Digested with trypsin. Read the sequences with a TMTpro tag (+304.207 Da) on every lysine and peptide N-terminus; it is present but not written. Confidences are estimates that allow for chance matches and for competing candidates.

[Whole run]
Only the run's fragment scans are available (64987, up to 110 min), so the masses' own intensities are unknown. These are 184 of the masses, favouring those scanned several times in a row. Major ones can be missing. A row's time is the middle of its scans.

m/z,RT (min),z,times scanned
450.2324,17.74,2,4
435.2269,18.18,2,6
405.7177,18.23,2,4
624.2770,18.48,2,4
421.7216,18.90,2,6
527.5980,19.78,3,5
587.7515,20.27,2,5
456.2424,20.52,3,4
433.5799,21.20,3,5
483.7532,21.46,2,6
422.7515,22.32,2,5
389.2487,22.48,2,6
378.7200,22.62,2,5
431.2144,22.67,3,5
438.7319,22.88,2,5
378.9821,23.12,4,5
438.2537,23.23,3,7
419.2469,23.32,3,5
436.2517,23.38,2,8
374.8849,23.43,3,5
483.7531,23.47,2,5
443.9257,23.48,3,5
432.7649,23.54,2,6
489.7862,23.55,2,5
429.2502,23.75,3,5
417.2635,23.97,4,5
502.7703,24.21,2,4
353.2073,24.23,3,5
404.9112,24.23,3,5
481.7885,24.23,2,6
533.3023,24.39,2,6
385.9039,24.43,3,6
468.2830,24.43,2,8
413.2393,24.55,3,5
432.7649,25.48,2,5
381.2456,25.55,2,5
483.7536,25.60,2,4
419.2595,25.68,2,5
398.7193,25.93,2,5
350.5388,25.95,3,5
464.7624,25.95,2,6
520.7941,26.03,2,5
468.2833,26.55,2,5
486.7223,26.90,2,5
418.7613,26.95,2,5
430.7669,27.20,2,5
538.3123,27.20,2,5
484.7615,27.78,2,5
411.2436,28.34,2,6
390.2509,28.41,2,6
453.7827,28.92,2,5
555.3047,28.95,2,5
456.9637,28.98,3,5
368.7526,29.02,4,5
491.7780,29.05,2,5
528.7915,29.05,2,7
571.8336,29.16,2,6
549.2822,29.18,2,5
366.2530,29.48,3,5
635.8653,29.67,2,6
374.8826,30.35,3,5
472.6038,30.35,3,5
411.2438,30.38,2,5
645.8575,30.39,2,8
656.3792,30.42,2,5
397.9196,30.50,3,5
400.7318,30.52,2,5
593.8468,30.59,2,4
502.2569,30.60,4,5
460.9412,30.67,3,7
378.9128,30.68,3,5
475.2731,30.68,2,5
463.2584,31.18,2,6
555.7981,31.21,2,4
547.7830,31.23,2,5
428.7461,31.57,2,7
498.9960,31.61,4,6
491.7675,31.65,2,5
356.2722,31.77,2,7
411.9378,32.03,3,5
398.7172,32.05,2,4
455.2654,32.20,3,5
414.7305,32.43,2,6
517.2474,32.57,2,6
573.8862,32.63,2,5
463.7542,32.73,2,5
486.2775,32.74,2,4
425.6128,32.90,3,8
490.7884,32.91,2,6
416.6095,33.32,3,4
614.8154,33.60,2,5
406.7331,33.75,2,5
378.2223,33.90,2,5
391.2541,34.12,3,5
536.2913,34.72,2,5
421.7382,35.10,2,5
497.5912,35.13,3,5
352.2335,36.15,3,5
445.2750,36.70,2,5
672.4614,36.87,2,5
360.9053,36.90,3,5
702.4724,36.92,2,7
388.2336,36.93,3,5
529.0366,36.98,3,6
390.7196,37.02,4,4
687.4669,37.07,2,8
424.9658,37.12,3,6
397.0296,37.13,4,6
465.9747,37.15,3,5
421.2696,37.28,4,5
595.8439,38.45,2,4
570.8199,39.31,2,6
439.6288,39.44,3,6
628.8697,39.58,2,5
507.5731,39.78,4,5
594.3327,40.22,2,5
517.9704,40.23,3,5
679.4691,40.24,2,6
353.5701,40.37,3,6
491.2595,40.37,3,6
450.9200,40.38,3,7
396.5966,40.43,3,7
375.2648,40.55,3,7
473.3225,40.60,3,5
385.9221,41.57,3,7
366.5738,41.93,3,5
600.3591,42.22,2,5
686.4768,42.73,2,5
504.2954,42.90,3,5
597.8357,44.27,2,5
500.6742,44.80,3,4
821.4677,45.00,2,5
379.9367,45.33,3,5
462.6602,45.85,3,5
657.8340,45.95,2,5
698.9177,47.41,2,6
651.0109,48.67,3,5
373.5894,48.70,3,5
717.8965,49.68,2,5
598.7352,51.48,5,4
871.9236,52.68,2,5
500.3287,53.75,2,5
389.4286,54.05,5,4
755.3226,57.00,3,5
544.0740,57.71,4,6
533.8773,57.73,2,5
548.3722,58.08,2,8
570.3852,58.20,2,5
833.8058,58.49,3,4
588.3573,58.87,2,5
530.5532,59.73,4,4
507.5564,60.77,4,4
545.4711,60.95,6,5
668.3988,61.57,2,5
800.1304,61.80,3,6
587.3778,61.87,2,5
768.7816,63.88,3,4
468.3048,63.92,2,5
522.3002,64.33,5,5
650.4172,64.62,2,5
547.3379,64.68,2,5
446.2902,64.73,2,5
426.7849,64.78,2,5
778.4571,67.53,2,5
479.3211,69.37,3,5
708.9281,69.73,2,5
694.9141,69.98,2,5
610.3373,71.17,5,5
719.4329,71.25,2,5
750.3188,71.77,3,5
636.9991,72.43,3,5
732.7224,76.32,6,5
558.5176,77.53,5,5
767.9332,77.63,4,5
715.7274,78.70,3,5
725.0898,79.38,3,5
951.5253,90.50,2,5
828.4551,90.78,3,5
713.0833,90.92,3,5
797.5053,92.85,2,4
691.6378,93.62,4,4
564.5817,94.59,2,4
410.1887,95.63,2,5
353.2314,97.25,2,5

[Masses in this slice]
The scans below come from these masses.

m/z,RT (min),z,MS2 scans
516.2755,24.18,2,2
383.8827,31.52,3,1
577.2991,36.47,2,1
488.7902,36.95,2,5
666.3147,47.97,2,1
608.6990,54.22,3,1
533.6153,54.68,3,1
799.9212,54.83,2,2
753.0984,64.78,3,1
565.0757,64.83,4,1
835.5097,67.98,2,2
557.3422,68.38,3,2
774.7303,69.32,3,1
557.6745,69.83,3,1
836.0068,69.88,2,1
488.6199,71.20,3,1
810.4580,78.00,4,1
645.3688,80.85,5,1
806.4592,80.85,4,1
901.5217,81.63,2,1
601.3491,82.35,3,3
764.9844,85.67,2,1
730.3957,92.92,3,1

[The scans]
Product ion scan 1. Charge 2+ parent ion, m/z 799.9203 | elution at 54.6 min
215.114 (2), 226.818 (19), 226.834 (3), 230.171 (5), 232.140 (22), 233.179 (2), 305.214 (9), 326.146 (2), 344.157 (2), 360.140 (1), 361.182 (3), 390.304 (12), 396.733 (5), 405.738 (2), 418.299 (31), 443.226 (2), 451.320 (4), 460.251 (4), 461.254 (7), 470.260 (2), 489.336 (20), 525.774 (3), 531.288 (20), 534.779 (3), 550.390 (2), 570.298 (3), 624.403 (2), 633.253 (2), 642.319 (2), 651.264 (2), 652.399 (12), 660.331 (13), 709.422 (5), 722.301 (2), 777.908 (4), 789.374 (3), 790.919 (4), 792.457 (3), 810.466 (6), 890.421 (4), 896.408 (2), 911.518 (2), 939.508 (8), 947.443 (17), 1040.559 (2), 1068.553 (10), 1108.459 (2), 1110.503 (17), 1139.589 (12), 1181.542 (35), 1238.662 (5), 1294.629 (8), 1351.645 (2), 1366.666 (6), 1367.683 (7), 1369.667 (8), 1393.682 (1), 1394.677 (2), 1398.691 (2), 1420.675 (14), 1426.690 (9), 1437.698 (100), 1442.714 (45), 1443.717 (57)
Leading candidate: LAYGTEEAVEGR (99%)
Fragment ions:
215.114: y2-NH3+
232.140: y2+
305.214: cleaved tag
344.157: y3-NH3+
360.140: internal-TEE
361.182: y3+
390.304: a1+
418.299: b1+
443.226: y4-NH3+
460.251: y4+
489.336: b2+
531.288: y5+
624.403: a3+
642.319: y6-H2O+
652.399: b3+
660.331: y6+
709.422: b4+
789.374: y7+
790.919: prec-H2O++
792.457: b5-H2O+
810.466: b5+
890.421: y8+
911.518: a6+
939.508: b6+
947.443: y9+
1040.559: a7+
1068.553: b7+
1110.503: y10+
1139.589: b8+
1181.542: y11+
1238.662: b9+

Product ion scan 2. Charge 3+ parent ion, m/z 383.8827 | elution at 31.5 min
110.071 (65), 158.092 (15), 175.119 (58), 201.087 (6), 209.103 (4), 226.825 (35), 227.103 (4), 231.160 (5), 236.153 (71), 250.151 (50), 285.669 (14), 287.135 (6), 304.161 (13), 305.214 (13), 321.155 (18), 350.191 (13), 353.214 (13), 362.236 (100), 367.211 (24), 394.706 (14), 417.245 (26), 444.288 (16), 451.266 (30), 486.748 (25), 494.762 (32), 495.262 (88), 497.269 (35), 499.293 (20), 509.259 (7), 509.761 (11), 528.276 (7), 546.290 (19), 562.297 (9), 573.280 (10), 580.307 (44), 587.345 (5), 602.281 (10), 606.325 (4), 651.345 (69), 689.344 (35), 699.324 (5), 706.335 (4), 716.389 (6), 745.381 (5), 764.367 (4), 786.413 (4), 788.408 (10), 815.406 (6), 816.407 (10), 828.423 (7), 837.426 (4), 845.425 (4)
Leading candidate: GHAELYR (98%)
Fragment ions:
110.071: imm H
158.092: y1-NH3+
175.119: y1+
201.087: internal-AE
209.103: internal-HA
250.151: b2++
285.669: b3++
305.214: cleaved tag
321.155: y2-NH3+
350.191: b4++
362.236: b1+
394.706: y6++
451.266: y3+
499.293: b2+
562.297: y4-H2O+
580.307: y4+
651.345: y5+
788.408: y6+

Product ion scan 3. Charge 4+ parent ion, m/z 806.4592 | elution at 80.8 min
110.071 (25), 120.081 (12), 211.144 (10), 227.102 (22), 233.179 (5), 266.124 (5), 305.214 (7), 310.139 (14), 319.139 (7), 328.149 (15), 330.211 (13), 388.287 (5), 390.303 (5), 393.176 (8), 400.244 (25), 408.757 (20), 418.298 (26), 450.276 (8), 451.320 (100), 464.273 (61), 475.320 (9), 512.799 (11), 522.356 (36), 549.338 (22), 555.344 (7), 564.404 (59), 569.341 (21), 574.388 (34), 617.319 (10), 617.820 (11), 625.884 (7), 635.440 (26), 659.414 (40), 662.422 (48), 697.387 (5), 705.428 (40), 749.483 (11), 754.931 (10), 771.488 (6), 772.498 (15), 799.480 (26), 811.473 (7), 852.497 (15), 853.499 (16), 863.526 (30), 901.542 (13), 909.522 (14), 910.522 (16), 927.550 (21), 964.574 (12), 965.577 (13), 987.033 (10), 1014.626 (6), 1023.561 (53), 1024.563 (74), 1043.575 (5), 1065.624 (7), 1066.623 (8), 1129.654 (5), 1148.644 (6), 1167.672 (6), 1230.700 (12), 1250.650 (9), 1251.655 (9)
Leading candidate: IMIHQPLLSGGGLSGQVTDIEIHAK (99%)
Fragment ions:
110.071: imm H
211.144: internal-PL
266.124: internal-HQ
305.214: cleaved tag
330.211: y3++
390.303: a1+
400.244: b4++
418.298: b1+
451.320: y1+
464.273: b5++
512.799: b6++
522.356: y2+
549.338: b2+
569.341: b7++
625.884: b8++
659.414: y3+
662.422: b3+
754.931: b12++
771.488: a4+
772.498: y4+
799.480: b4+
811.473: b13++
901.542: y5+
909.522: b5-H2O+
987.033: y17++
1014.626: y6+
1043.575: y18++
1129.654: y7+
1148.644: y20++
1230.700: y8+
Further peaks fit a co-eluting peptide: IGVMFGNPETTTGGNALK, charge 3, m/z 805.78; its peaks: b2+ 475.320, y2+ 564.404, b3+ 574.388, y3+ 635.440, b4+ 705.428, y4+ 749.483, b5+ 852.497, y6+ 863.526, y7+ 964.574, b7+ 1023.561, y8+ 1065.624

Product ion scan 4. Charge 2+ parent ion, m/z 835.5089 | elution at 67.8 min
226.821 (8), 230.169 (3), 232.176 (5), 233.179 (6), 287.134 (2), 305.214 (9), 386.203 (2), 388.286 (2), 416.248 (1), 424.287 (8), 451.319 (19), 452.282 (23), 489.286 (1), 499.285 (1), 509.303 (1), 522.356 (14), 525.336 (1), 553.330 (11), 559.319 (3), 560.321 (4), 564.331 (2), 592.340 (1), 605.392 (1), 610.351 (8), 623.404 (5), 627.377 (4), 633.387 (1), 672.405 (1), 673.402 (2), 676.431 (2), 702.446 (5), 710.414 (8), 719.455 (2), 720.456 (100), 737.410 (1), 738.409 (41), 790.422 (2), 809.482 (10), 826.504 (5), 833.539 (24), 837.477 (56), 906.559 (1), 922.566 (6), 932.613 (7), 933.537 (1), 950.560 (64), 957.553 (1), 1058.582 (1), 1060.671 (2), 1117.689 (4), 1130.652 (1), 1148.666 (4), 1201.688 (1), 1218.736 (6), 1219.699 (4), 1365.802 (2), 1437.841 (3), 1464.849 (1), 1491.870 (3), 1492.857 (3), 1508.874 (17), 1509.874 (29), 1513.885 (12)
Leading candidate: FTGQVLPTAK (99%)
Fragment ions:
287.134: internal-TGQ
305.214: cleaved tag
386.203: internal-TGQV
424.287: a1+
451.319: y1+
452.282: b1+
522.356: y2+
525.336: a2+
553.330: b2+
592.340: b3-H2O+
605.392: y3-H2O+
610.351: b3+
623.404: y3+
702.446: y4-H2O+
710.414: a4+
720.456: y4+
738.409: b4+
809.482: a5+
826.504: prec-H2O++
833.539: y5+
837.477: b5+
922.566: a6+
932.613: y6+
933.537: b6-NH3+
950.560: b6+
1060.671: y7+
1117.689: y8+
1130.652: b8-H2O+
1148.666: b8+
1201.688: b9-H2O+
1218.736: y9+
1219.699: b9+

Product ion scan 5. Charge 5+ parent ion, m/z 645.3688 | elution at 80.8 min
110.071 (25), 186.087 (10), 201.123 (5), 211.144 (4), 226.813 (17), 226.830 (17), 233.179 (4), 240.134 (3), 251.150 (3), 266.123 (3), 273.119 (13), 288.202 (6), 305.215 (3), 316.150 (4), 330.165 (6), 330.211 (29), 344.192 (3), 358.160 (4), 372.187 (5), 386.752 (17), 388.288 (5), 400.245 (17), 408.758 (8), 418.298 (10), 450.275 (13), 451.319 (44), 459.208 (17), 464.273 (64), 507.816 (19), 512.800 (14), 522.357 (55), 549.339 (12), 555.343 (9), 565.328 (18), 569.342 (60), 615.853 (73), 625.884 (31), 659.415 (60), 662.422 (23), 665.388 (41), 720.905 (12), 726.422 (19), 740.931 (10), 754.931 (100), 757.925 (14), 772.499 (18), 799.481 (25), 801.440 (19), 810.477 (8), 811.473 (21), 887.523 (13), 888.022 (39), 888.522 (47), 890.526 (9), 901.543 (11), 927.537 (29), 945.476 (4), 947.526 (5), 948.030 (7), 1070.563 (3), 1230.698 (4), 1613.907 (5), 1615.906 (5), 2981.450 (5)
The same neutral mass as scan 3, at another charge and at about the same time. Shared peaks include scan 3's b13++, y1+, y2+, y3+, y3++, y4+, y5+ and y8+.
Leading candidate: IMIHQPLLSGGGLSGQVTDIEIHAK (99%)
Fragment ions:
110.071: imm H
186.087: internal-GQ
201.123: internal-LS
211.144: internal-PL
251.150: internal-IH
266.123: internal-HQ
273.119: internal-SGQ
305.215: cleaved tag
316.150: internal-VTD
330.165: internal-TDI
330.211: y3++
358.160: internal-DIE
372.187: internal-SGQV
386.752: y4++
400.245: b4++
418.298: b1+
451.319: y1+
459.208: internal-TDIE
464.273: b5++
507.816: y6++
512.800: b6++
522.357: y2+
549.339: b2+
565.328: y7++
569.342: b7++
615.853: y8++
625.884: b8++
659.415: y3+
662.422: b3+
665.388: y9++
720.905: y10-NH3++
726.422: b11++
754.931: b12++
757.925: y11++
772.499: y4+
799.481: b4+
801.440: y12++
811.473: b13++
901.543: y5+
927.537: b5+
947.526: b16++
948.030: b16++ 13C
1230.698: y8+

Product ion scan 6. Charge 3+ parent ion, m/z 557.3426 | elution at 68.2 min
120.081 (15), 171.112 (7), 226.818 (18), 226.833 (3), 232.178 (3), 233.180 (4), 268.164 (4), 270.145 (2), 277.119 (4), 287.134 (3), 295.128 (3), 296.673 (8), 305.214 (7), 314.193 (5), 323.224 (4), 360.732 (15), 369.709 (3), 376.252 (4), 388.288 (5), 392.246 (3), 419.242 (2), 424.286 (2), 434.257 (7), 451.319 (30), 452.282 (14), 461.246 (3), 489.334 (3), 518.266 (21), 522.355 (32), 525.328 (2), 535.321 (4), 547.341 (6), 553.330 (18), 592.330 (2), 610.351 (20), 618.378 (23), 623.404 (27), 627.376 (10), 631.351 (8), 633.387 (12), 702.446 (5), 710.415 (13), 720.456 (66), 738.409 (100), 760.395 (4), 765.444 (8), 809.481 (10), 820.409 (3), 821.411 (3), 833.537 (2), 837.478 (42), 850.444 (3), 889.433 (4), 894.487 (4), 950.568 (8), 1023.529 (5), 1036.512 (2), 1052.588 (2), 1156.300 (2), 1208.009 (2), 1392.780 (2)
The same neutral mass as scan 4, at another charge and at about the same time. Shared peaks include that scan's b4+, b5+, b6+, y1+, y2+, y3+, y4+ and y5+.
Leading candidate: FTGQVLPTAK (99%)
Fragment ions:
120.081: imm F
270.145: internal-PTA
287.134: internal-TGQ
305.214: cleaved tag
360.732: y4++
424.286: a1+
451.319: y1+
452.282: b1+
522.355: y2+
535.321: b2-H2O+
553.330: b2+
610.351: b3+
623.404: y3+
702.446: y4-H2O+
710.415: a4+
720.456: y4+
738.409: b4+
809.481: a5+
833.537: y5+
837.478: b5+
950.568: b6+

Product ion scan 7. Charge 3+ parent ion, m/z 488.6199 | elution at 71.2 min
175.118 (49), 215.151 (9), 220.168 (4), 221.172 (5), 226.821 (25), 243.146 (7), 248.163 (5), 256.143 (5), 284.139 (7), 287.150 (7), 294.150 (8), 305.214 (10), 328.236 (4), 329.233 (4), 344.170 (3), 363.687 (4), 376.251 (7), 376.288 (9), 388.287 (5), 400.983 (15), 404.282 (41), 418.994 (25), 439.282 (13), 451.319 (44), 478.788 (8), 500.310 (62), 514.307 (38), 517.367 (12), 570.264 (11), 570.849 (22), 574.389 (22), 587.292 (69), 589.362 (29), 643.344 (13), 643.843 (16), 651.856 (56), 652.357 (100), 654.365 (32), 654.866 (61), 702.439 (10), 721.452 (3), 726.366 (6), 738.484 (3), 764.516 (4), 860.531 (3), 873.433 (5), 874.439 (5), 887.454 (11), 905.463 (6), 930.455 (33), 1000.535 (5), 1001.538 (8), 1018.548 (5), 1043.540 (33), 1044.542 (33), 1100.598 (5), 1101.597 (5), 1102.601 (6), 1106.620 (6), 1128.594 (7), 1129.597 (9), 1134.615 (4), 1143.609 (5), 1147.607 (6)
Leading candidate: VLGFRPWER (99%)
Fragment ions:
175.118: y1+
294.150: y4++
305.214: cleaved tag
363.687: y5-NH3++
376.288: a1+
404.282: b1+
439.282: b5++
517.367: b2+
570.264: y4-NH3+
574.389: b3+
587.292: y4+
721.452: b4+
726.366: y5-NH3+
860.531: b5-NH3+
873.433: y6-NH3+
874.439: y6-NH3+ 13C
930.455: y7-NH3+
1043.540: y8-NH3+
1044.542: y8-NH3+ 13C

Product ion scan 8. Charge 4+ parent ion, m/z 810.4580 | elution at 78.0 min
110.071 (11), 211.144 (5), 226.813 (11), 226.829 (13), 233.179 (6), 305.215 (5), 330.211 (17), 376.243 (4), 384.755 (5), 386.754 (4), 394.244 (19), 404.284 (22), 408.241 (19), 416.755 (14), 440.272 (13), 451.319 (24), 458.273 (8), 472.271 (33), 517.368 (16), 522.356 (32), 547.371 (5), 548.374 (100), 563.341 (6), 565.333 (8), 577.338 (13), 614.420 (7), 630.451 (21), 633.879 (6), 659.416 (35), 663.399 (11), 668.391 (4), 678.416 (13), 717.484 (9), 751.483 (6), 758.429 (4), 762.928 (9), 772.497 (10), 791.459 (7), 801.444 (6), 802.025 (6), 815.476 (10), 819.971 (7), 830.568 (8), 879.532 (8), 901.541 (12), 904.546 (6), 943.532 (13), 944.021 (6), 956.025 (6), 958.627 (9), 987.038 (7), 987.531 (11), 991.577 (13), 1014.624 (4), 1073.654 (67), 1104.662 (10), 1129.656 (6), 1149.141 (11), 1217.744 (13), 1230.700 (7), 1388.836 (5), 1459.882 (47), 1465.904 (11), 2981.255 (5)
Compared with scan 3, the neutral mass is about 16.00 Da heavier. The peaks in common include that scan's y3+, y3++, y4+, y5+, y6+, y7+, y8+ and y17++. Moved by the same mass, divided by the ion's charge: scan 3's b2+ to 565.333, b3+ to 678.416, b4+ to 815.476, b4++ to 408.241, b5++ to 472.271.
Leading candidate: IM[Oxidation]IHQPLLSGGGLSGQVTDIEIHAK (99%)
Fragment ions:
110.071: imm H
305.215: cleaved tag
330.211: y3++
386.754: y4++
408.241: b4++
451.319: y1+
472.271: b5++
522.356: y2+
565.333: b2+
577.338: b7++
614.420: b3-CH4SO+
633.879: b8++
659.416: y3+
668.391: b9-H2O++
678.416: b3+
751.483: b4-CH4SO+
762.928: b12++
772.497: y4+
801.444: y12++
815.476: b4+
879.532: b5-CH4SO+
901.541: y5+
943.532: b5+
987.038: y17++
987.531: y17++ 13C
1014.624: y6+
1129.656: y7+
1230.700: y8+
Further peaks fit a co-eluting peptide: VLLSLQDPK, charge 2, m/z 811.02; its peaks: b2+ 517.368, y2+ 548.374, b3+ 630.451, y3+ 663.399, b4+ 717.484, y4+ 791.459, b5+ 830.568, y5+ 904.546, b6+ 958.627, y6+ 991.577, b7+ 1073.654, y7+ 1104.662, y8+ 1217.744

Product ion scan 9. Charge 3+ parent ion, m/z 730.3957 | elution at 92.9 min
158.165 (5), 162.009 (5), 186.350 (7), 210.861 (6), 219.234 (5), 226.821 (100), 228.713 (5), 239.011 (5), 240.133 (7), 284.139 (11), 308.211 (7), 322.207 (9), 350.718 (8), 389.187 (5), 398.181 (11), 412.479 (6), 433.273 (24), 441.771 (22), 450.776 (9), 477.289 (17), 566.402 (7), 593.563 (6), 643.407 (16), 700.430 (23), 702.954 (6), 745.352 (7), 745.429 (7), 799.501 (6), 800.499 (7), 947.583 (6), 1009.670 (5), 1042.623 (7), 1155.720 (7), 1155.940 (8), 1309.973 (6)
Leading candidate: QPIGVTAAITPWNFPAAM (90%)
Fragment ions:
240.133: internal-PAA
389.187: y4+
398.181: internal-PWN
433.273: b1+
643.407: b3+
700.430: b4+
799.501: b5+
1042.623: b8+
1155.720: b9+

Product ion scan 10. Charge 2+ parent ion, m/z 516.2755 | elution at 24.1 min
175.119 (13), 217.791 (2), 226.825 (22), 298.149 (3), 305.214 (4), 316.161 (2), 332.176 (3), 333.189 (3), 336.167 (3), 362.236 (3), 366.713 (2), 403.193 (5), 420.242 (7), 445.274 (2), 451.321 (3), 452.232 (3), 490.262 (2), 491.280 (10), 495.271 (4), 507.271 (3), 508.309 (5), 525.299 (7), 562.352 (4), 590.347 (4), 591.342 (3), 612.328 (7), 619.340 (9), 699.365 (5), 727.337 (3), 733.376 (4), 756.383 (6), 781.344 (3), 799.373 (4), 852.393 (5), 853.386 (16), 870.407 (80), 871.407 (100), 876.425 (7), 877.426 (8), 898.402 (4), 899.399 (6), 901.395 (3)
Leading candidate: GYSSGTR (90%)
Fragment ions:
175.119: y1+
305.214: cleaved tag
316.161: y3-NH3+
333.189: y3+
362.236: b1+
403.193: y4-NH3+
507.271: prec-H2O++
525.299: b2+
612.328: b3+
699.365: b4+
756.383: b5+

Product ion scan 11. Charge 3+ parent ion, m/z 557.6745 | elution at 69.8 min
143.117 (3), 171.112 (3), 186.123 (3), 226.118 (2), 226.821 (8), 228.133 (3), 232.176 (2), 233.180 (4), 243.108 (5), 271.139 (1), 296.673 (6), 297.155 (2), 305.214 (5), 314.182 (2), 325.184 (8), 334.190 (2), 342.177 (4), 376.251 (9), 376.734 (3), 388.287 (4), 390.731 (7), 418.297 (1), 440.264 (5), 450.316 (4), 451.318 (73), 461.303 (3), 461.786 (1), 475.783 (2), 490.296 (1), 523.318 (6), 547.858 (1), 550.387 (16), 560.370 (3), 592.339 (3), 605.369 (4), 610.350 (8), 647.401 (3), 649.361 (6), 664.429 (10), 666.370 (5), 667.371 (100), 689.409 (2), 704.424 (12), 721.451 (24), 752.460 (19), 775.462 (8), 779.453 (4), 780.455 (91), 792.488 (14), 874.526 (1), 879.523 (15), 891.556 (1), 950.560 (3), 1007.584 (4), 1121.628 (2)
Leading candidate: AFSGIVAGNVK (99%)
Fragment ions:
143.117: internal-GI-CO
171.112: internal-GI
228.133: internal-VAG
243.108: internal-AGN
271.139: internal-GNV
305.214: cleaved tag
342.177: internal-VAGN
376.251: b1+
451.318: y1+
523.318: b2+
550.387: y2+
592.339: b3-H2O+
610.350: b3+
647.401: y3-NH3+
649.361: b4-H2O+
664.429: y3+
667.371: b4+
704.424: y4-NH3+
721.451: y4+
752.460: a5+
775.462: y5-NH3+
780.455: b5+
792.488: y5+
874.526: y6-NH3+
879.523: b6+
891.556: y6+
950.560: b7+
1007.584: b8+
1121.628: b9+

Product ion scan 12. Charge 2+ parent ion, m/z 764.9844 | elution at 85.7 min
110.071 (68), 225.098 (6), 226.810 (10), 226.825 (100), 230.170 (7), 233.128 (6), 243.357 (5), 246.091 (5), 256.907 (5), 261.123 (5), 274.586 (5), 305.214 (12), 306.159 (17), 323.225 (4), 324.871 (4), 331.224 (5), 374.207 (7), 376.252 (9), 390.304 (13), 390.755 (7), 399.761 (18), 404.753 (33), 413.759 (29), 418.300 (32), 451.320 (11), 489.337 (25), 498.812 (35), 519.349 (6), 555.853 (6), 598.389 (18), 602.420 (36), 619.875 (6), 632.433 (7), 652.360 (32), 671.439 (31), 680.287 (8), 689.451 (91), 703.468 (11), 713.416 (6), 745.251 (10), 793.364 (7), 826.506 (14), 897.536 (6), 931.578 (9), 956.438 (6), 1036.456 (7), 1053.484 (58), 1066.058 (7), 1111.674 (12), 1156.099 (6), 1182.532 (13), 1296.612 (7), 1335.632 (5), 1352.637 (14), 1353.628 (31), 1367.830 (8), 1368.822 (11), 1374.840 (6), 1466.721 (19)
Leading candidate: ITLAIDFK (99%)
Fragment ions:
305.214: cleaved tag
390.304: a1+
404.753: y4-H2O++
413.759: y4++
418.300: b1+
451.320: y1+
519.349: b2+
598.389: y2+
632.433: b3+
703.468: b4+
713.416: y3+
826.506: y4+
897.536: y5+
931.578: b6+
1111.674: y7+

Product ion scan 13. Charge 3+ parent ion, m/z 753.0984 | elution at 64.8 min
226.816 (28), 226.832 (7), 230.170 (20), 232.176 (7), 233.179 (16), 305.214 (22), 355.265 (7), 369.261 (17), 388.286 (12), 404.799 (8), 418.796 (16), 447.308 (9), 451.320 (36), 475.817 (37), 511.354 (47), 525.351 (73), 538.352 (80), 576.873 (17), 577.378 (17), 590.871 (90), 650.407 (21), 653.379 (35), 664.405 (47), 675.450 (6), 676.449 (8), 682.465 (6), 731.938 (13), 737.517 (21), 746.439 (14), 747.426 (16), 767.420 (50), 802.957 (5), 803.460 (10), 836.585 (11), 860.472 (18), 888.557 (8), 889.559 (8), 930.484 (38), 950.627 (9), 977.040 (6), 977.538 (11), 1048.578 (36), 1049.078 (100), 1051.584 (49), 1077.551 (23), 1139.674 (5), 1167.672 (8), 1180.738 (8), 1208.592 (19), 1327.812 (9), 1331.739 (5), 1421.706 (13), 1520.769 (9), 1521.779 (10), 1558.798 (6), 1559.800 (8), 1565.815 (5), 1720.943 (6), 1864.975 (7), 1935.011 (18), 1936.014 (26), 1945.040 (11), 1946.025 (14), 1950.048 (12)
Leading candidate: KVGGVMFYNDSK (99%)
Fragment ions:
305.214: cleaved tag
369.261: b1++
418.796: b2++
447.308: b3++
451.320: y1+
475.817: b4++
525.351: b5++
538.352: y2+
590.871: b6++
653.379: y3+
664.405: b7++
737.517: b1+
747.426: prec-NH3+++
767.420: y4+
802.957: b9++
803.460: b9++ 13C
836.585: b2+
860.472: b10++
930.484: y5+
950.627: b4+
1077.551: y6+
1180.738: b6+
1208.592: y7+
1327.812: b7+
1421.706: y10+
1520.769: y11+
1521.779: y11+ 13C

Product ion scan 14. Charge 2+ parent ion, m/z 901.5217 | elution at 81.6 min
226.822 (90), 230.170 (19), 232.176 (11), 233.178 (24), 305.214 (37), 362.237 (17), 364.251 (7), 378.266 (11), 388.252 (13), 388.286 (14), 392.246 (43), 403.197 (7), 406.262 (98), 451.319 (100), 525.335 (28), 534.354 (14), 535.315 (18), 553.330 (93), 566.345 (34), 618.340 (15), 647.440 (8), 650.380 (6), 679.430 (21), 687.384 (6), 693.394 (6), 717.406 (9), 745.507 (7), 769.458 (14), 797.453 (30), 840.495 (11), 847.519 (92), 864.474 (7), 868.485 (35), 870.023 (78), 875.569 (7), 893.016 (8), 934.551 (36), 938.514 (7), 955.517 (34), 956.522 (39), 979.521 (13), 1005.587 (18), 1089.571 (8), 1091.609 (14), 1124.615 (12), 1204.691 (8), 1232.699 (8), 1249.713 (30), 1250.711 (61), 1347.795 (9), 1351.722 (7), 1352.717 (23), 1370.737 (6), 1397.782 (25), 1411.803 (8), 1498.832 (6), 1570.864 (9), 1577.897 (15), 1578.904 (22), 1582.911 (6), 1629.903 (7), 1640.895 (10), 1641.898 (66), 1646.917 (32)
Leading candidate: TFPFASPALDK (99%)
Fragment ions:
305.214: cleaved tag
378.266: a1+
403.197: internal-PFAS
406.262: b1+
451.319: y1+
525.335: a2+
535.315: b2-H2O+
553.330: b2+
566.345: y2+
650.380: b3+
679.430: y3+
769.458: a4+
797.453: b4+
840.495: a5+
847.519: y5+
868.485: b5+
934.551: y6+
955.517: b6+
956.522: b6+ 13C
1005.587: y7+
1249.713: y9+
1351.722: b10+

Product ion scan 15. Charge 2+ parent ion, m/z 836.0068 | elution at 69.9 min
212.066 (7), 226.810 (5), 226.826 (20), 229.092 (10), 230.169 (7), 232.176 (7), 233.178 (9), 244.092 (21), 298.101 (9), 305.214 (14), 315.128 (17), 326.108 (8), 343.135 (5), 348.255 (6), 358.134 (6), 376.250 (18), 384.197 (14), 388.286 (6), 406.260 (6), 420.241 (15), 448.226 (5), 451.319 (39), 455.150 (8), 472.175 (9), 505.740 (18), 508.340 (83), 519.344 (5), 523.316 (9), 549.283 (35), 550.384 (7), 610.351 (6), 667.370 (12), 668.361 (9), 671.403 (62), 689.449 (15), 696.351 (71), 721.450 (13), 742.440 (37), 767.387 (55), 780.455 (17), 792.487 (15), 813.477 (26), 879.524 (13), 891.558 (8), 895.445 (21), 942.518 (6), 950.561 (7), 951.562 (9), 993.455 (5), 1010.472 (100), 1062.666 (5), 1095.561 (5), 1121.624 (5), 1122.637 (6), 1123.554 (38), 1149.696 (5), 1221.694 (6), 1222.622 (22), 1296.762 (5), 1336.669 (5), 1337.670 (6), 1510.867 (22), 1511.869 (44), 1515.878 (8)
Same neutral mass as scan 11, in a different charge state and at about the same time. The peaks in common include that scan's b6+, b7+, b9+, y1+, y2+, y4+, y5+ and y6+.
Leading candidate: AFSGIVAGNVK (99%)
Fragment ions:
305.214: cleaved tag
348.255: a1+
376.250: b1+
451.319: y1+
523.316: b2+
550.384: y2+
610.351: b3+
667.370: b4+
721.450: y4+
780.455: b5+
792.487: y5+
879.524: b6+
891.558: y6+
950.561: b7+
1121.624: b9+
1122.637: b9+ 13C
Further peaks fit a co-eluting peptide: DEFAQDLVNNNEAAYGK, charge 3, m/z 836.09; its peaks: y2+ 508.340, b2+ 549.283, y3+ 671.403, b3+ 696.351, y4+ 742.440, b4+ 767.387, y5+ 813.477, b5+ 895.445, y6+ 942.518, b6+ 1010.472, b7+ 1123.554, b8+ 1222.622, b9+ 1336.669

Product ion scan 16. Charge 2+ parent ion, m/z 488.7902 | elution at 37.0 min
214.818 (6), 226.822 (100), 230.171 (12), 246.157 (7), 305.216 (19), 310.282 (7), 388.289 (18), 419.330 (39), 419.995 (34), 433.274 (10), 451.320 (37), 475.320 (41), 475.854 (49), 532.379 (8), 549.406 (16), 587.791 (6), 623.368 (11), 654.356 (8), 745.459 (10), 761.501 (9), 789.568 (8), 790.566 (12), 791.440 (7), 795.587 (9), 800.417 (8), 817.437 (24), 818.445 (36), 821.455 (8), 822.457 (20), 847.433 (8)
Leading candidate: unassigned

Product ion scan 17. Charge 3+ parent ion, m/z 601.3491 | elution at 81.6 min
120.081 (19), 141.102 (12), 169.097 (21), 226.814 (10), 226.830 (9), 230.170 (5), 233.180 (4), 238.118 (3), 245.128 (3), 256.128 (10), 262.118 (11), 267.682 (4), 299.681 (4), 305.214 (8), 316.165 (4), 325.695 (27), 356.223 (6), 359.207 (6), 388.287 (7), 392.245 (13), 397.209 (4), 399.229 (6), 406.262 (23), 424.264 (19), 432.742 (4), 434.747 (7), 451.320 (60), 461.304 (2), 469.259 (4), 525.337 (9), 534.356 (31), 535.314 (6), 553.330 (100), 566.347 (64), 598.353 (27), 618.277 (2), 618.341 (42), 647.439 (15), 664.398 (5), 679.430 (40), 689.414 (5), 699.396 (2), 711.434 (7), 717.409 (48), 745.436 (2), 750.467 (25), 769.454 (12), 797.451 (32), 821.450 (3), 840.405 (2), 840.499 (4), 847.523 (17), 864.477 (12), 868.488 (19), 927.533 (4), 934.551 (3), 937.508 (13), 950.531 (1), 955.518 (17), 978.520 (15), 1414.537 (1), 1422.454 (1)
Same neutral mass as scan 14, at another charge and at about the same time. Shared peaks include that scan's b4+, b5+, b6+, y1+, y2+, y3+, y5+ and y6+.
Leading candidate: TFPFASPALDK (99%)
Fragment ions:
120.081: imm F
141.102: internal-PA-CO
169.097: internal-PA
238.118: internal-ASP-H2O
245.128: internal-FP
256.128: internal-ASP
305.214: cleaved tag
316.165: internal-PFA
397.209: internal-PALD
406.262: b1+
424.264: y5++
451.320: y1+
525.337: a2+
553.330: b2+
566.347: y2+
679.430: y3+
750.467: y4+
769.454: a4+
797.451: b4+
840.499: a5+
847.523: y5+
868.488: b5+
934.551: y6+
937.508: b6-H2O+
955.518: b6+

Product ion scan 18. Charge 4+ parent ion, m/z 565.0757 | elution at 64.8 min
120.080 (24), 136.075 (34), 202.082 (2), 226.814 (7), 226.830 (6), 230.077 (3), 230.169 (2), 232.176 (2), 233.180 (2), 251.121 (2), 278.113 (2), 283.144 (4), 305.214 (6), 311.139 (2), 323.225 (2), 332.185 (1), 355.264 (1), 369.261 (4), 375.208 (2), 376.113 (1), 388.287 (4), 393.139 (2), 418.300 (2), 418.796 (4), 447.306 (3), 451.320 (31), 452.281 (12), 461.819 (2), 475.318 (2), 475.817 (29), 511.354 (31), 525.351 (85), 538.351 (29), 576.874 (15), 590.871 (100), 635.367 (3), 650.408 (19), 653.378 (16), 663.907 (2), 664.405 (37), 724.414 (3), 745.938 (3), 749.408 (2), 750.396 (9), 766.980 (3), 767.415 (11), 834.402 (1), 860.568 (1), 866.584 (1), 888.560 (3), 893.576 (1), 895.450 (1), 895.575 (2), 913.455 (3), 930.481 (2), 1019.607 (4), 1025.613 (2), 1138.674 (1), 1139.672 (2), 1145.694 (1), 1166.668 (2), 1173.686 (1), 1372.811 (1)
Same neutral mass as scan 13, at another charge and at about the same time. Recurring here: scan 13's b5++, b6++, b7++, y1+, y2+, y3+, y4+ and y5+.
Leading candidate: KVGGVMFYNDSK (99%)
Fragment ions:
120.080: imm F
136.075: imm Y
202.082: internal-ND-CO
230.077: internal-ND
278.113: internal-YN
283.144: internal-FY-CO
305.214: cleaved tag
311.139: internal-FY
369.261: b1++
375.208: y4-H2O++
393.139: internal-YND
418.796: b2++
447.306: b3++
451.320: y1+
475.817: b4++
525.351: b5++
538.351: y2+
590.871: b6++
635.367: y3-H2O+
653.378: y3+
664.405: b7++
745.938: b8++
749.408: y4-H2O+
750.396: y4-NH3+
767.415: y4+
913.455: y5-NH3+
930.481: y5+

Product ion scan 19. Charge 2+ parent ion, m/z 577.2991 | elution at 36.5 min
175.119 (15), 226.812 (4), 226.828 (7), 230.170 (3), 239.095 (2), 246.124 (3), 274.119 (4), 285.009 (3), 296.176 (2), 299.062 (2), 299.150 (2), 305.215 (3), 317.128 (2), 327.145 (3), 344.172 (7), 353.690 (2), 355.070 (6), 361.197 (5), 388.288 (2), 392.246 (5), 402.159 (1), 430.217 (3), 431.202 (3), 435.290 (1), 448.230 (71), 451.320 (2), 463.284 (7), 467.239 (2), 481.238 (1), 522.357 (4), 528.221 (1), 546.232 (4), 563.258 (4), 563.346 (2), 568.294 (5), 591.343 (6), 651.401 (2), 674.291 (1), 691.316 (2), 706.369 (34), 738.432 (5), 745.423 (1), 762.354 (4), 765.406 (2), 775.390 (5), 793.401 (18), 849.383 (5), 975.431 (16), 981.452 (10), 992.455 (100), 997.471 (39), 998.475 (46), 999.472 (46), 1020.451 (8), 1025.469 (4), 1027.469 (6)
Leading candidate: SAQDSWR (99%)
Fragment ions:
175.119: y1+
305.215: cleaved tag
344.172: y2-NH3+
361.197: y2+
392.246: b1+
402.159: internal-AQDS
430.217: y3-H2O+
431.202: y3-NH3+
435.290: a2+
448.230: y3+
463.284: b2+
546.232: y4-NH3+
563.258: y4+
563.346: a3+
568.294: prec-H2O++
591.343: b3+
674.291: y5-NH3+
691.316: y5+
706.369: b4+
762.354: y6+
765.406: a5+
775.390: b5-H2O+
793.401: b5+

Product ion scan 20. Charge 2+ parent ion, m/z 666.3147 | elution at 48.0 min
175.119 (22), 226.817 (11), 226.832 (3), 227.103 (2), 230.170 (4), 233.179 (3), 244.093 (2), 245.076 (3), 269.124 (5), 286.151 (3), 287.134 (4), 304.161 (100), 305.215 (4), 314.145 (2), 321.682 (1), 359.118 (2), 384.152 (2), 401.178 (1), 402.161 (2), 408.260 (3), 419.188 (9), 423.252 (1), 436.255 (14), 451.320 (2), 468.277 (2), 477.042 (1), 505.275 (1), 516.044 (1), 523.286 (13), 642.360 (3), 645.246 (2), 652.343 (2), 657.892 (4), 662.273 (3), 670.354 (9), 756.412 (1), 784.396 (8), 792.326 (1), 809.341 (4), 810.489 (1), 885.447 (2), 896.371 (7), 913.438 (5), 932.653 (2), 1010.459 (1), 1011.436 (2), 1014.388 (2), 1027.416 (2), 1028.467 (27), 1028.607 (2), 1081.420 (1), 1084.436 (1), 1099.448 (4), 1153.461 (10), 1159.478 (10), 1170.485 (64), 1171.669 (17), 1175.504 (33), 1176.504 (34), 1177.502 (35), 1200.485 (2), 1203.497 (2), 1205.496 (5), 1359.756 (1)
Leading candidate: MSFNEDER (99%)
Fragment ions:
175.119: y1+
244.093: internal-NE
245.076: internal-ED
286.151: y2-H2O+
287.134: y2-NH3+
304.161: y2+
305.215: cleaved tag
359.118: internal-NED
401.178: y3-H2O+
402.161: y3-NH3+
408.260: a1+
419.188: y3+
436.255: b1+
505.275: b2-H2O+
523.286: b2+
642.360: a3+
645.246: y5-NH3+
652.343: b3-H2O+
662.273: y5+
670.354: b3+
784.396: b4+
809.341: y6+
885.447: a5+
896.371: y7+
913.438: b5+
1010.459: b6-H2O+
1011.436: b6-NH3+
1028.467: b6+

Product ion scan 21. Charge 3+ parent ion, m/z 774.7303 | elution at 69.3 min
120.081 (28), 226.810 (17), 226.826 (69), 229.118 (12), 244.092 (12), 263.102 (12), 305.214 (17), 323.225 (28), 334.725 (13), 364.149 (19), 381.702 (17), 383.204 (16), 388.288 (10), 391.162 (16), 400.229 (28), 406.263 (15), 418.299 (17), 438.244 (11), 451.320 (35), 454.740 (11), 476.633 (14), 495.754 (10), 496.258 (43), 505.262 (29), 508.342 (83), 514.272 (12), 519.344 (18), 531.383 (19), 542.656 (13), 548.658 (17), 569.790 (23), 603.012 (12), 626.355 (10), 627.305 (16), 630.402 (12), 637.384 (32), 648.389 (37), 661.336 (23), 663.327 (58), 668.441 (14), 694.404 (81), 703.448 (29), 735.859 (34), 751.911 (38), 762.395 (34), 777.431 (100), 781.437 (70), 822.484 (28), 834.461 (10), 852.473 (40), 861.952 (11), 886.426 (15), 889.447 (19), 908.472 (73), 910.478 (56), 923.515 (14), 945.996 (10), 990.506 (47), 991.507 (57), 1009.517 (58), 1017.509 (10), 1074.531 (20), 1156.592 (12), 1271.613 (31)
Leading candidate: TIEEMTFDQAASGEGK (99%)
Fragment ions:
120.081: imm F
244.092: internal-DQ
263.102: internal-FD
305.214: cleaved tag
364.149: internal-TFD
391.162: internal-FDQ
406.263: b1+
451.320: y1+
508.342: y2+
519.344: b2+
637.384: y3+
648.389: b3+
694.404: y4+
777.431: b4+
781.437: y5+
834.461: y6-H2O+
852.473: y6+
908.472: b5+
923.515: y7+
991.507: b6-H2O+
1009.517: b6+
1156.592: b7+
1271.613: b8+

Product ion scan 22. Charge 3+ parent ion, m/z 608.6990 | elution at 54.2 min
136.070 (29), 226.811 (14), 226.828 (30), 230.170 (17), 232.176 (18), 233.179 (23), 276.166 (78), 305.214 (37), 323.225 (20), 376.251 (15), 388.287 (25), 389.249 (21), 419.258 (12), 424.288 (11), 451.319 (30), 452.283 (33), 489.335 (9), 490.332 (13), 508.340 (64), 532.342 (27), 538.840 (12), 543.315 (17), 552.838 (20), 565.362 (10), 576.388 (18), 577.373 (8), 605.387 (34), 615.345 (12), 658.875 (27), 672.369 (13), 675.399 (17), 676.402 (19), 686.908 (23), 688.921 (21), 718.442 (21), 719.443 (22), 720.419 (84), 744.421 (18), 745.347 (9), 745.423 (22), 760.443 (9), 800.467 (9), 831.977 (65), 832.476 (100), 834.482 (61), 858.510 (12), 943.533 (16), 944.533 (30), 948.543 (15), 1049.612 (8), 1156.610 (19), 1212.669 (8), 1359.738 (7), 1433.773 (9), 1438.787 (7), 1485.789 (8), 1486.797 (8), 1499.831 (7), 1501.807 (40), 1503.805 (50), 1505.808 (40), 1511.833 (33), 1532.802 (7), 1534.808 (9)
Leading candidate: FYGKPDGK (99%)
Fragment ions:
305.214: cleaved tag
424.288: a1+
451.319: y1+
452.283: b1+
490.332: y2-H2O+
508.340: y2+
552.838: b4++
615.345: b2+
658.875: b6++
672.369: b3+
686.908: y7++
720.419: y4+

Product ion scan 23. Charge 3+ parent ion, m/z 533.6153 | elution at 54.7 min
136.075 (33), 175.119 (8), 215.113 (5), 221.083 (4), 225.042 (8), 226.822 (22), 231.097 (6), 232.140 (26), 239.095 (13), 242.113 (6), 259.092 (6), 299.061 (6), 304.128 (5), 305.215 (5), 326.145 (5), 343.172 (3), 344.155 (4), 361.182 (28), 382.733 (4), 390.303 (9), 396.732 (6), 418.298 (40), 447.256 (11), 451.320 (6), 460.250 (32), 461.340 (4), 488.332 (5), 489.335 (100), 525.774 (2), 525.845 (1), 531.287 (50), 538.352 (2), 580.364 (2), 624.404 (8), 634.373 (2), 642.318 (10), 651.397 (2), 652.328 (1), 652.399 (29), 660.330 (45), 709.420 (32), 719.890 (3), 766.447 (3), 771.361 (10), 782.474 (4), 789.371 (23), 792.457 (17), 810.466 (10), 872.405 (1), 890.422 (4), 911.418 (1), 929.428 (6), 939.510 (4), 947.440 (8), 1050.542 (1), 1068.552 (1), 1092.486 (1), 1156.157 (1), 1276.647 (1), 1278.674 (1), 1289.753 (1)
The same neutral mass as scan 1, at another charge and at about the same time. Recurring here: scan 1's y2+, y3+, y4+, y5+, y6+, y7+, y8+ and y9+.
Leading candidate: LAYGTEEAVEGR (99%)
Fragment ions:
136.075: imm Y
175.119: y1+
215.113: y2-NH3+
231.097: internal-TE
232.140: y2+
259.092: internal-EE
305.215: cleaved tag
343.172: y3-H2O+
344.155: y3-NH3+
361.182: y3+
390.303: a1+
418.298: b1+
460.250: y4+
461.340: a2+
489.335: b2+
531.287: y5+
624.404: a3+
642.318: y6-H2O+
652.399: b3+
660.330: y6+
709.420: b4+
771.361: y7-H2O+
782.474: a5+
789.371: y7+
792.457: b5-H2O+
810.466: b5+
872.405: y8-H2O+
890.422: y8+
929.428: y9-H2O+
939.510: b6+
947.440: y9+
1050.542: b7-H2O+
1068.552: b7+
1092.486: y10-H2O+

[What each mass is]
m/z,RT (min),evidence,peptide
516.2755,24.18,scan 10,GYSSGTR
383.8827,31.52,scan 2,GHAELYR
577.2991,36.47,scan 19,SAQDSWR
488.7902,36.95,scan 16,not assigned
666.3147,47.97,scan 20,MSFNEDER
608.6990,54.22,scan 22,FYGKPDGK
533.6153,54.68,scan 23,LAYGTEEAVEGR
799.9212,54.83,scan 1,LAYGTEEAVEGR
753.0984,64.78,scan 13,KVGGVMFYNDSK
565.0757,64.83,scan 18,KVGGVMFYNDSK
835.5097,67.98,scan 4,FTGQVLPTAK
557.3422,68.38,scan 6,FTGQVLPTAK
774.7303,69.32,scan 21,TIEEMTFDQAASGEGK
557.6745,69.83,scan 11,AFSGIVAGNVK
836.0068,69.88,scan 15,AFSGIVAGNVK
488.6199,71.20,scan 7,VLGFRPWER
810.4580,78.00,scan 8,IM[Oxidation]IHQPLLSGGGLSGQVTDIEIHAK
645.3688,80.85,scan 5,IMIHQPLLSGGGLSGQVTDIEIHAK
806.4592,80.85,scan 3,IMIHQPLLSGGGLSGQVTDIEIHAK
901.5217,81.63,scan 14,TFPFASPALDK
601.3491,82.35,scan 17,TFPFASPALDK
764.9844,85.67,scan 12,ITLAIDFK
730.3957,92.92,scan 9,QPIGVTAAITPWNFPAAM